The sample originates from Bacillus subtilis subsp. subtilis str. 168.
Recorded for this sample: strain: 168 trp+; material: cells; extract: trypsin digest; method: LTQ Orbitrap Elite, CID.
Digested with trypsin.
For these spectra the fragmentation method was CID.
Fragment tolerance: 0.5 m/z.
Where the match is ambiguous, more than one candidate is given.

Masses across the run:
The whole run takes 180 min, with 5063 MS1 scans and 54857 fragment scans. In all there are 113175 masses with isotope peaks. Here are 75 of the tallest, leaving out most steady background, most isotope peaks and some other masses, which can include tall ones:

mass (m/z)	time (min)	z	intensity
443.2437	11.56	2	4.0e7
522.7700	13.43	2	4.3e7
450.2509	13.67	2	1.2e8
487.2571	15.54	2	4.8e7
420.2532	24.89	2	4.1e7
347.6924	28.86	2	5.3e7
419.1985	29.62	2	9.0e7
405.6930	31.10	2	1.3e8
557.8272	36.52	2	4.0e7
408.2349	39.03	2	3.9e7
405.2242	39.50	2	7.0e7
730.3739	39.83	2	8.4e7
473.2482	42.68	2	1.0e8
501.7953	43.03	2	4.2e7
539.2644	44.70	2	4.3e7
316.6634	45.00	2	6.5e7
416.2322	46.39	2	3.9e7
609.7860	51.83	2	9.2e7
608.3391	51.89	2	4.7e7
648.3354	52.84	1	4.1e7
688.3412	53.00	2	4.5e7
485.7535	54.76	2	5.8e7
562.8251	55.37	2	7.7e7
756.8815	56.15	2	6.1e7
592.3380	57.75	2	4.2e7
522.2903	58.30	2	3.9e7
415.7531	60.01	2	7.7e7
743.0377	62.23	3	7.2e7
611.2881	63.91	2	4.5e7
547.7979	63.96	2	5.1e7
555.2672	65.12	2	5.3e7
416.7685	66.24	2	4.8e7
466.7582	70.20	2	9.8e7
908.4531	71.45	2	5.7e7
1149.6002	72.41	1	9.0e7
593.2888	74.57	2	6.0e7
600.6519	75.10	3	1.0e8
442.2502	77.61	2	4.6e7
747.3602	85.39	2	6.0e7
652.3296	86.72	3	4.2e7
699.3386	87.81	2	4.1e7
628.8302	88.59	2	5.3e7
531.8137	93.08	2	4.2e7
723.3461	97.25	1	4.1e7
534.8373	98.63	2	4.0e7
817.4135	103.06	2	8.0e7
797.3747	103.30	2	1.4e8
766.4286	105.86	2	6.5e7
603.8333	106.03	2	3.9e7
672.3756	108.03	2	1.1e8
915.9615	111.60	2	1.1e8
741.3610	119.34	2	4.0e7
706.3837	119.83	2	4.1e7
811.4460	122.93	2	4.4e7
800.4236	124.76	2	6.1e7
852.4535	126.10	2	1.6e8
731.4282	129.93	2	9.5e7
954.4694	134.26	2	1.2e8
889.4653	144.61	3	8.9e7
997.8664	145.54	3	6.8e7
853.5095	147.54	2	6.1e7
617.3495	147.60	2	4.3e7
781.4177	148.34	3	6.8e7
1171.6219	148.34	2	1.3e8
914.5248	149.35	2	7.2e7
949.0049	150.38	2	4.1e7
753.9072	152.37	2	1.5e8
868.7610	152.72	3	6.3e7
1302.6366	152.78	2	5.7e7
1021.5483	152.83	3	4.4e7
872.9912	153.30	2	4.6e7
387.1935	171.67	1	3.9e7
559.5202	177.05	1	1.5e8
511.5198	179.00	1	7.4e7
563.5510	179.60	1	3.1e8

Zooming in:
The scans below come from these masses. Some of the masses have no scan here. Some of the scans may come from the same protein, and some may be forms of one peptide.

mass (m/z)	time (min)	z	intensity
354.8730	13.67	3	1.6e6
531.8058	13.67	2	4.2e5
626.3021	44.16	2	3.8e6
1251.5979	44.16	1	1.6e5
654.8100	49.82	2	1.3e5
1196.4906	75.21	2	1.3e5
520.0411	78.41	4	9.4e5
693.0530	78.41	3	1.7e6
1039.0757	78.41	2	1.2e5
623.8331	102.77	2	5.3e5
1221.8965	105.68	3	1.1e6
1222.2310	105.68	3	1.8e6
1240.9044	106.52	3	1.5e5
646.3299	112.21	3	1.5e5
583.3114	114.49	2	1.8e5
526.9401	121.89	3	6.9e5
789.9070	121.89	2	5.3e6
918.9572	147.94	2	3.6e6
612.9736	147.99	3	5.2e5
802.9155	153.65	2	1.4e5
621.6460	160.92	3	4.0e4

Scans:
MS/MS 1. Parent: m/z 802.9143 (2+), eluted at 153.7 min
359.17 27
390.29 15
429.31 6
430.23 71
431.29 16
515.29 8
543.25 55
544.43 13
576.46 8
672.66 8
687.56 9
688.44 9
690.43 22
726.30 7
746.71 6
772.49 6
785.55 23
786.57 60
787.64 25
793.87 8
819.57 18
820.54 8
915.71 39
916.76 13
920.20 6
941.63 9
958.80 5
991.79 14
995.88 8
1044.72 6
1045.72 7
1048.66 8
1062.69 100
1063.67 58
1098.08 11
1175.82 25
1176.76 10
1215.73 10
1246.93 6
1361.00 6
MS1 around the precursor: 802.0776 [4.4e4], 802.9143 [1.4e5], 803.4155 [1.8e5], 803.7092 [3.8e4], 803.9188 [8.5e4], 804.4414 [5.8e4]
Best hit: [+26.0157]-FANAIFEPLWTNR - 0.90
Protein: Glucose-6-phosphate 1-dehydrogenase (zwf, P54547)
Peak labels: 390.29 (y3) | 576.46 (y4) | 786.57 (y6) | 915.71 (y7) | 1062.69 (y8) | 1175.82 (y9) | 1246.93 (y10) | 1361.00 (y11) | 359.17 (b3) | 430.23 (b4) | 543.25 (b5) | 690.43 (b6) | 819.57 (b7) | 1215.73 (b10) | 1044.72 (y8-H2O) | 1045.72 (y8-NH3) | 515.29 (a5) | 431.29 (b4 iso1) | 544.43 (b5 iso1) | 787.64 (y6 iso1) | 820.54 (b7 iso1) | 916.76 (y7 iso1) | 1063.67 (y8 iso1) | 1176.76 (y9 iso1)

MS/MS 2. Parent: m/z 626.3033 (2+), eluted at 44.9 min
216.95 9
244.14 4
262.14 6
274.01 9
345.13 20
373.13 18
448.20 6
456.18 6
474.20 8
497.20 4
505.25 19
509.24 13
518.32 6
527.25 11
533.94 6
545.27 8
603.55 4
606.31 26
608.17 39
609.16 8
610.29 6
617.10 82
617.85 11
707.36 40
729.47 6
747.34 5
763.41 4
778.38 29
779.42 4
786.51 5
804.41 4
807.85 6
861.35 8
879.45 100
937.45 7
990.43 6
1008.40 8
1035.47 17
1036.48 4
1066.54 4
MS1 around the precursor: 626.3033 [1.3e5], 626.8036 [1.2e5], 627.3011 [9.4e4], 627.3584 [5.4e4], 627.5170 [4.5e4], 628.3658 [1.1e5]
Best hit: SEGVTATTGWSR - 0.99
Protein: Glucose-6-phosphate 1-dehydrogenase (zwf, P54547)
Peak labels: 262.14 (y2) | 448.20 (y3) | 505.25 (y4) | 606.31 (y5) | 707.36 (y6) | 778.38 (y7) | 879.45 (y8) | 1035.47 (y10) | 518.32 (y10²⁺) | 216.95 (b2) | 274.01 (b3) | 373.13 (b4) | 474.20 (b5) | 545.27 (b6) | 747.34 (b8) | 804.41 (b9) | 990.43 (b10) | 244.14 (y2-H2O) | 861.35 (y8-H2O) | 509.24 (y10-H2O²⁺) | 456.18 (b5-H2O) | 527.25 (b6-H2O) | 729.47 (b8-H2O) | 345.13 (a4) | 617.10 (prec-H2O²⁺) | 779.42 (y7 iso1) | 1036.48 (y10 iso1)

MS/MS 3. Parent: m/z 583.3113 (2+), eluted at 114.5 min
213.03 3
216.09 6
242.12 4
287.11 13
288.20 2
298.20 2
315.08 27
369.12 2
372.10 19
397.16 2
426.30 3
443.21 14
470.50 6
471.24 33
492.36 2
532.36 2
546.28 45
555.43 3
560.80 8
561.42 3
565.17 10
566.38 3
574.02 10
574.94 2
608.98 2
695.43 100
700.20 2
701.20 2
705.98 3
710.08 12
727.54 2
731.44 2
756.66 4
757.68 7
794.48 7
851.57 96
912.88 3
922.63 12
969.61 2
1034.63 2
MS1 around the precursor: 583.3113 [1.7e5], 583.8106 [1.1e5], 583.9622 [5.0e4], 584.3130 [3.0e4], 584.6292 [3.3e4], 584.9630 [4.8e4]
Best hit: [+57.0215]-WAGVPFYIR - 0.90
Protein: Glucose-6-phosphate 1-dehydrogenase (zwf, P54547)
Peak labels: 695.43 (y5) | 794.48 (y6) | 851.57 (y7) | 426.30 (y7²⁺) | 922.63 (y8) | 315.08 (b2) | 372.10 (b3) | 471.24 (b4) | 216.09 (a1) | 287.11 (a2) | 443.21 (a4) | 574.02 (prec-H2O²⁺)

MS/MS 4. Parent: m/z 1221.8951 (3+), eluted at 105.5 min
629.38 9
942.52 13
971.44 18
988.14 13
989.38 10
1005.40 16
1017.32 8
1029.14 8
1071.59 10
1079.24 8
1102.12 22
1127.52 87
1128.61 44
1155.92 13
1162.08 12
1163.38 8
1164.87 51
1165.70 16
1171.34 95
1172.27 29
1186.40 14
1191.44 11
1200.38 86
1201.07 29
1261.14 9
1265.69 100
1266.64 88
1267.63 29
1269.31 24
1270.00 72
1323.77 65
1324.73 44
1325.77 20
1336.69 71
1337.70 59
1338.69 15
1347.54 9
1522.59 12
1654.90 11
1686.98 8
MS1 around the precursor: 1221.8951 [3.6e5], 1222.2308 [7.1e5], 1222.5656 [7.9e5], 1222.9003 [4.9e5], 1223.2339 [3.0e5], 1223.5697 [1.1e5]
Best hit: GQYHAGEIDGVPVPAYTDEDNVAPDSNTETFVAGK - 0.60 / something else - 0.40
Protein: Glucose-6-phosphate 1-dehydrogenase (zwf, P54547), if the peptide is right
Peak labels: 1265.69 (y12) | 1336.69 (y13) | 1005.40 (y19²⁺) | 1171.34 (y22²⁺) | 1269.31 (y24²⁺) | 1347.54 (y26²⁺) | 971.44 (b9) | 1127.52 (b11) | 1323.77 (b13) | 1654.90 (b16) | 1164.87 (b22²⁺) | 1200.38 (b23²⁺) | 1162.08 (y22-H2O²⁺) | 1128.61 (b11 iso1) | 1266.64 (y12 iso1) | 1324.73 (b13 iso1) | 1337.70 (y13 iso1)

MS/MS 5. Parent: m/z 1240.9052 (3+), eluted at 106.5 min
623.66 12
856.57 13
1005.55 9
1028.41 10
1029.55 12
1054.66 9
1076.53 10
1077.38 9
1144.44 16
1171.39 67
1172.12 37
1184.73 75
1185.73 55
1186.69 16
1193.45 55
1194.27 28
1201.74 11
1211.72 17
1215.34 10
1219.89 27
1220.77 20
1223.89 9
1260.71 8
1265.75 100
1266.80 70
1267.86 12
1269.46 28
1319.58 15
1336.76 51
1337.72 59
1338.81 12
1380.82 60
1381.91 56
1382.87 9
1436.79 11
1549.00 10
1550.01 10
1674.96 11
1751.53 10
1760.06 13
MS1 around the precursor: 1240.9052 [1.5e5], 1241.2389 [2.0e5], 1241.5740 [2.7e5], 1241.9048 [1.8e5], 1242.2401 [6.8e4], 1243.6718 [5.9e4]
Best hit: [+57.0215]-GQYHAGEIDGVPVPAYTDEDNVAPDSNTETFVAGK - 0.20 / GQYH[+57.0215]AGEIDGVPVPAYTDEDNVAPDSNTETFVAGK - 0.10 / something else - 0.70
Too few site-determining ions to place the modification firmly.
Protein: Glucose-6-phosphate 1-dehydrogenase (zwf, P54547), if the peptide is right
Peak labels under the best match: 1265.75 (y12) | 1336.76 (y13) | 1005.55 (y19²⁺) | 1171.39 (y22²⁺) | 1269.46 (y24²⁺) | 1028.41 (b9) | 1184.73 (b11) | 1380.82 (b13) | 1549.00 (b15) | 856.57 (b16²⁺) | 1193.45 (b22²⁺) | 1211.72 (y23-H2O²⁺) | 1219.89 (b23-H2O²⁺) | 1185.73 (b11 iso1) | 1266.80 (y12 iso1) | 1381.91 (b13 iso1)

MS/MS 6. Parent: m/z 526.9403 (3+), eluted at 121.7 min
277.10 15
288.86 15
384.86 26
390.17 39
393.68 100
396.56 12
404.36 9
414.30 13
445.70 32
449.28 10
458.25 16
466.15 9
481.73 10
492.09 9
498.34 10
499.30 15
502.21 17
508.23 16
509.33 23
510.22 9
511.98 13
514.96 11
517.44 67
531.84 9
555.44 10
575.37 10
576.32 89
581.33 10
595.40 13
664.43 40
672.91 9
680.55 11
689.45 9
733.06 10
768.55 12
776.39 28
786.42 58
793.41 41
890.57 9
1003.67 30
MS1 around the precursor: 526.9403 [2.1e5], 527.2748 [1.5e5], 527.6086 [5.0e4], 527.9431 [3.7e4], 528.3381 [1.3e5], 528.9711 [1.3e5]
Against scan 1, this peptide measures about 26.01 Da lighter. Shared peaks include that scan's y3, y4 and y6. Moved by the same mass: that scan's b4 to 404.36, b5 to 517.44, b6 to 664.43, b7 to 793.41.
Best hit: FANAIFEPLWTNR - 0.99
Protein: Glucose-6-phosphate 1-dehydrogenase (zwf, P54547)
Peak labels: 390.17 (y3) | 576.32 (y4) | 689.45 (y5) | 786.42 (y6) | 393.68 (y6²⁺) | 458.25 (y7²⁺) | 531.84 (y8²⁺) | 404.36 (b4) | 517.44 (b5) | 664.43 (b6) | 793.41 (b7) | 890.57 (b8) | 445.70 (b8²⁺) | 1003.67 (b9) | 502.21 (b9²⁺) | 595.40 (b10²⁺) | 384.86 (y6-H2O²⁺) | 499.30 (b5-H2O)

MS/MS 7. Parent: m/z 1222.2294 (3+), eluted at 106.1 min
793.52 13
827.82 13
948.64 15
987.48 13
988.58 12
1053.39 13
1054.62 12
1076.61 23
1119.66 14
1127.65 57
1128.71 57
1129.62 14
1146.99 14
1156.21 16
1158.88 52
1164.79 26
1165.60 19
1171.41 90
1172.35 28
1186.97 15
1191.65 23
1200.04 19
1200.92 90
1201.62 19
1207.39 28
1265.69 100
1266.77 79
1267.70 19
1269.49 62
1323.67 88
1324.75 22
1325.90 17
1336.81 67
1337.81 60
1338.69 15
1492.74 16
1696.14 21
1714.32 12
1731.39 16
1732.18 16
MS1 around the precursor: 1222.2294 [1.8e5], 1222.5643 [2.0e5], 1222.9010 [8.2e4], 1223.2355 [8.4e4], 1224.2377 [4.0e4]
Best hit: GQYHAGEIDGVPVPAYTDEDNVAPDSNTETFVAGK via the M+1 peak - 0.25 / GQYHAGEIDGVPVPAYTDEDNVAPDSN[+0.9840]TETFVAGK - 0.15 / GQYHAGEIDGVPVPAYTDEDN[+0.9840]VAPDSNTETFVAGK - 0.10 / something else - 0.50
Protein: Glucose-6-phosphate 1-dehydrogenase (zwf, P54547), if the peptide is right
Peak labels under the best match: 1053.39 (y10) | 1265.69 (y12) | 1336.81 (y13) | 1171.41 (y22²⁺) | 1269.49 (y24²⁺) | 1127.65 (b11) | 1323.67 (b13) | 1164.79 (b22²⁺) | 1200.04 (b23²⁺) | 948.64 (y9-H2O) | 1266.77 (y12 iso1) | 1324.75 (b13 iso1) | 1337.81 (y13 iso1)

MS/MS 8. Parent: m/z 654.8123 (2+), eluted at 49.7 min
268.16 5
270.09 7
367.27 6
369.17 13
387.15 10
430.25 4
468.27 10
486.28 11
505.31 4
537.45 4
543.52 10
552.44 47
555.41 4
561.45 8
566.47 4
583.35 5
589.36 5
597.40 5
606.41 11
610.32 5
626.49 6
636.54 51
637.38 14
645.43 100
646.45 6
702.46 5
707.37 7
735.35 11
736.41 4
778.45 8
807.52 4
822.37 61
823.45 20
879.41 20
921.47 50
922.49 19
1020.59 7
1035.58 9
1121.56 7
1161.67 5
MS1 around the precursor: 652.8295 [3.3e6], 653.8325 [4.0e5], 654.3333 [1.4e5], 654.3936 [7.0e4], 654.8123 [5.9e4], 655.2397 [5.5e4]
Relative to scan 2, the neutral mass is about 57.02 Da heavier. The peaks in common include that scan's y4, y5, y6, y7, y8 and y10.
Best hit: [+57.0215]-SEGVTATTGWSR - 0.55 / SE[+57.0215]GVTATTGWSR - 0.10 / something else - 0.35
Too few site-determining ions to place the modification firmly.
Protein: Glucose-6-phosphate 1-dehydrogenase (zwf, P54547), if the peptide is right
Peak labels under the best match: 505.31 (y4) | 606.41 (y5) | 707.37 (y6) | 778.45 (y7) | 879.41 (y8) | 1035.58 (y10) | 589.36 (y5-NH3) | 645.43 (prec-H2O²⁺)

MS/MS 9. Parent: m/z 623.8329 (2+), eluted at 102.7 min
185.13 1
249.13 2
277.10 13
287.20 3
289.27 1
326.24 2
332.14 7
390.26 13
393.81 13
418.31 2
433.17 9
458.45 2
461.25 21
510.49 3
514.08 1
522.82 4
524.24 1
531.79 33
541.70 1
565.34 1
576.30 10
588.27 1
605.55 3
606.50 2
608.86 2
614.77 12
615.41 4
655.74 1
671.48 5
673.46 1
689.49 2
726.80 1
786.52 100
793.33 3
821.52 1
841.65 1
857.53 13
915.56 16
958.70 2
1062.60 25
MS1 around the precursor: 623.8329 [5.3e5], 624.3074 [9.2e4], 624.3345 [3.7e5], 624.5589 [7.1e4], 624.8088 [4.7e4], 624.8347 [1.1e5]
Against scan 6, the neutral mass is about 332.15 Da lighter. Recurring here: scan 6's y3, y4, y5, y6, y6²⁺, y7²⁺ and y8²⁺. Moved by the same mass: that scan's b6 to 332.14 (b3 here), b7 to 461.25 (b4 here).
Best hit: AIFEPLWTNR - 0.99
Protein: Glucose-6-phosphate 1-dehydrogenase (zwf, P54547)
Peak labels: 289.27 (y2) | 390.26 (y3) | 576.30 (y4) | 689.49 (y5) | 786.52 (y6) | 393.81 (y6²⁺) | 915.56 (y7) | 458.45 (y7²⁺) | 1062.60 (y8) | 531.79 (y8²⁺) | 332.14 (b3) | 461.25 (b4) | 857.53 (b7) | 958.70 (b8) | 522.82 (y8-H2O²⁺) | 433.17 (a4) | 614.77 (prec-H2O²⁺)

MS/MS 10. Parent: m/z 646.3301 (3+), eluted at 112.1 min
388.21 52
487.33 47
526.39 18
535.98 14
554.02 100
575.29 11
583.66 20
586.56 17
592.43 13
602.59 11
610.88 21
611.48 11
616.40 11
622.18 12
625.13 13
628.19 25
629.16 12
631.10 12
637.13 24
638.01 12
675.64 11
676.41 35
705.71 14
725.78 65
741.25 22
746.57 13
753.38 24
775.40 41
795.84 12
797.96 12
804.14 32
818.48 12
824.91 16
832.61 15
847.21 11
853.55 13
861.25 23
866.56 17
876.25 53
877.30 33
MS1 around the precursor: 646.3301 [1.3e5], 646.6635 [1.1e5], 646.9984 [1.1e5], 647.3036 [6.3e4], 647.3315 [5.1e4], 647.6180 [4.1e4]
Best hit: LYQN[+0.9840]GQIGEEFAVVGVGR - 0.75 / LYQNGQ[+0.9840]IGEEFAVVGVGR - 0.05 / LYQ[+0.9840]NGQIGEEFAVVGVGR - 0.05
Too few site-determining ions to place the modification firmly.
Protein: Glucose-6-phosphate 1-dehydrogenase (zwf, P54547)
Peak labels under the best match: 388.21 (y4) | 487.33 (y5) | 586.56 (y6) | 818.48 (b7) | 676.41 (b12²⁺) | 725.78 (b13²⁺) | 775.40 (b14²⁺) | 804.14 (b15²⁺) | 853.55 (b16²⁺)

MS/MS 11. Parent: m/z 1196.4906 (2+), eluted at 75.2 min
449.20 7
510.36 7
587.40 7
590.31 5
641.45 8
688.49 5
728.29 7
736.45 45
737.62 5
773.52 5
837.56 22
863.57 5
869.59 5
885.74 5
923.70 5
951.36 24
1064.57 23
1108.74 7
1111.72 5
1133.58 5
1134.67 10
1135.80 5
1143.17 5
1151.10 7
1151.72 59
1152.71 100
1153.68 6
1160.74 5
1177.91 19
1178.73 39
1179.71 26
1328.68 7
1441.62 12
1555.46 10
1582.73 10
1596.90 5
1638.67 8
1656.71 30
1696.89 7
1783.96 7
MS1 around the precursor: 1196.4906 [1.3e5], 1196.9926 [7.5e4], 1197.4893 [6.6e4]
Best hit: [+57.0215]-LDYC[+57.0215]SNC[+57.0215]NDELNTPEAYEK - 0.85 / something else - 0.15
Protein: Glucose-6-phosphate 1-dehydrogenase (zwf, P54547)
Peak labels: 510.36 (y4) | 736.45 (y6) | 837.56 (y7) | 951.36 (y8) | 1064.57 (y9) | 1582.73 (y13) | 1696.89 (y14) | 1783.96 (y15) | 1111.72 (y18²⁺) | 449.20 (b3) | 1328.68 (b10) | 1441.62 (b11) | 1555.46 (b12) | 1656.71 (b13) | 1638.67 (b13-H2O) | 737.62 (y6 iso1)

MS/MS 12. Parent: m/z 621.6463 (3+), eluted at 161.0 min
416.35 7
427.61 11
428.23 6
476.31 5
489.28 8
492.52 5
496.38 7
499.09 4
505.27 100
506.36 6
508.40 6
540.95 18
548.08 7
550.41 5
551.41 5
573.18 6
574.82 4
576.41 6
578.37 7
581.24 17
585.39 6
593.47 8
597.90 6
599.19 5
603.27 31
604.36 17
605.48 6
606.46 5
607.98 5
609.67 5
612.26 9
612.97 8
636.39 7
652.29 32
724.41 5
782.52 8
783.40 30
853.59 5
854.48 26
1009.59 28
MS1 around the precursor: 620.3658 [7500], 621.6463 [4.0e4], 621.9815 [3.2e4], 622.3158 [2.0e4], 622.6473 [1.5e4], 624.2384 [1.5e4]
Best hit: [+26.0157]-MFYLAMAPEFFGTIAK - 0.40 / something else - 0.60
Protein: Glucose-6-phosphate 1-dehydrogenase (zwf, P54547), if the peptide is right
Peak labels: 489.28 (y5) | 636.39 (y6) | 1009.59 (y9) | 505.27 (y9²⁺) | 853.59 (y15²⁺) | 581.24 (b4) | 652.29 (b5) | 854.48 (b7) | 427.61 (b7²⁺) | 476.31 (b8²⁺) | 540.95 (y10²⁺ or b9²⁺) | 783.40 (y7 or b6)

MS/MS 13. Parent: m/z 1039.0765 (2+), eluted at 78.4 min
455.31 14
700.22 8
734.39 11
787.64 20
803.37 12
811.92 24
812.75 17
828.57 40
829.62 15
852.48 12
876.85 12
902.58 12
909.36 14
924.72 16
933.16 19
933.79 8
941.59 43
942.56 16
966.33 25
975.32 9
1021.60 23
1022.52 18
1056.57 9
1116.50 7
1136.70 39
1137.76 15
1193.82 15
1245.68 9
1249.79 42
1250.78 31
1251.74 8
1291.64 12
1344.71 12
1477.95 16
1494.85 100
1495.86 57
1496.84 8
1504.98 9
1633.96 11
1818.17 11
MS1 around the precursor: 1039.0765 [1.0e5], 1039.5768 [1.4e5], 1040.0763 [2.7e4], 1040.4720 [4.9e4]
Best hit: LVIEKPFGHDLPSAQALNK - 0.99
Protein: Glucose-6-phosphate 1-dehydrogenase (zwf, P54547)
Peak labels: 828.57 (y8) | 941.59 (y9) | 1056.57 (y10) | 1193.82 (y11) | 1494.85 (y14) | 811.92 (y15²⁺) | 876.85 (y16²⁺) | 933.16 (y17²⁺) | 455.31 (b4) | 1021.60 (b9) | 1136.70 (b10) | 1249.79 (b11) | 1504.98 (b14) | 852.48 (b16²⁺) | 909.36 (b17²⁺) | 966.33 (b18²⁺) | 829.62 (y8 iso1) | 942.56 (y9 iso1) | 1022.52 (b9 iso1) | 1137.76 (b10 iso1) | 1495.86 (y14 iso1)

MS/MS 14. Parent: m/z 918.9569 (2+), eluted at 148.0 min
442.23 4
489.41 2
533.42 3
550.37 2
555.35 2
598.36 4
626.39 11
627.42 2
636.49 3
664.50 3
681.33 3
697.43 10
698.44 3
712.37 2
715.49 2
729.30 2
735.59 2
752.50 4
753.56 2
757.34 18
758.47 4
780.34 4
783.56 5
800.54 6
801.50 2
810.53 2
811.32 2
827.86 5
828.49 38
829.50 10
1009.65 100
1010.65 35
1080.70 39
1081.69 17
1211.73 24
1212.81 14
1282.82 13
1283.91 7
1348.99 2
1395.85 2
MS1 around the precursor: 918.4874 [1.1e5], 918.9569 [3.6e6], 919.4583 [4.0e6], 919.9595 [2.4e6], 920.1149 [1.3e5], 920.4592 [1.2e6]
Best hit: MFYLAMAPEFFGTIAK - 0.99
Protein: Glucose-6-phosphate 1-dehydrogenase (zwf, P54547)
Peak labels: 489.41 (y5) | 636.49 (y6) | 783.56 (y7) | 1009.65 (y9) | 1080.70 (y10) | 1211.73 (y11) | 1282.82 (y12) | 1395.85 (y13) | 442.23 (b3) | 555.35 (b4) | 626.39 (b5) | 757.34 (b6) | 828.49 (b7) | 810.53 (b7-H2O) | 598.36 (a5) | 729.30 (a6) | 800.54 (a7) | 627.42 (b5 iso1) | 758.47 (b6 iso1) | 829.50 (b7 iso1) | 1010.65 (y9 iso1) | 1081.69 (y10 iso1) | 1212.81 (y11 iso1) | 1283.91 (y12 iso1)

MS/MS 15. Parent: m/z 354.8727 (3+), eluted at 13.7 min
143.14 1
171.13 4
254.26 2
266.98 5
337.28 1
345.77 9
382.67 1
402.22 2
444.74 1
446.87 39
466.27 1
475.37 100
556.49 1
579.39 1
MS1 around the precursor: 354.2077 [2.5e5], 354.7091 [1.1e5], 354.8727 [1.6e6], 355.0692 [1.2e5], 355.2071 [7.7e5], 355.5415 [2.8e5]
Best hit: LGGAAHAQPIK - 0.99
Protein: Glucose-6-phosphate 1-dehydrogenase (zwf, P54547)
Peak labels: 446.87 (y9²⁺) | 475.37 (y10²⁺) | 171.13 (b2)

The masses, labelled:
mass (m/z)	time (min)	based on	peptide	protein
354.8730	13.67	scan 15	LGGAAHAQPIK	zwf
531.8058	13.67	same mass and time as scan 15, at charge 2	LGGAAHAQPIK	zwf
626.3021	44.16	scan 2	SEGVTATTGWSR	zwf
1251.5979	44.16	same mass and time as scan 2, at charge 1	SEGVTATTGWSR	zwf
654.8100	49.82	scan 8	[+57.0215]-SEGVTATTGWSR (uncertain)	zwf, if the peptide is right
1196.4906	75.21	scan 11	[+57.0215]-LDYC[+57.0215]SNC[+57.0215]NDELNTPEAYEK	zwf
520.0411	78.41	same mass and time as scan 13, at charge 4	LVIEKPFGHDLPSAQALNK	zwf
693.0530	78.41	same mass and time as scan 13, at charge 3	LVIEKPFGHDLPSAQALNK	zwf
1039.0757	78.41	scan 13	LVIEKPFGHDLPSAQALNK	zwf
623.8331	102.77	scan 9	AIFEPLWTNR	zwf
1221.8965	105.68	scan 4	GQYHAGEIDGVPVPAYTDEDNVAPDSNTETFVAGK (uncertain)	zwf, if the peptide is right
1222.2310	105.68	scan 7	GQYHAGEIDGVPVPAYTDEDNVAPDSNTETFVAGK via the M+1 peak (only a guess)	zwf, if the peptide is right
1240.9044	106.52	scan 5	[+57.0215]-GQYHAGEIDGVPVPAYTDEDNVAPDSNTETFVAGK (only a guess)	zwf, if the peptide is right
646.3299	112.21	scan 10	LYQN[+0.9840]GQIGEEFAVVGVGR (site uncertain)	zwf
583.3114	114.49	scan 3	[+57.0215]-WAGVPFYIR	zwf
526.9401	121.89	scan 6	FANAIFEPLWTNR	zwf
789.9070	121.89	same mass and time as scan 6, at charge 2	FANAIFEPLWTNR	zwf
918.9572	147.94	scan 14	MFYLAMAPEFFGTIAK	zwf
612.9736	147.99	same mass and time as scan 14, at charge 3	MFYLAMAPEFFGTIAK	zwf
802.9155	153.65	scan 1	[+26.0157]-FANAIFEPLWTNR	zwf
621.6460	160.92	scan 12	[+26.0157]-MFYLAMAPEFFGTIAK (only a guess)	zwf, if the peptide is right

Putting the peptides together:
- Scans 1, 2, 3, 6, 9, 10, 11, 13, 14 and 15: 9 peptides of Glucose-6-phosphate 1-dehydrogenase (zwf, P54547). These scans cover residues 32-49, 114-129, 133-163, 194-206, 330-338 and 393-422 of its 489 residues. Scans 4, 5, 7, 8 and 12 may belong here too.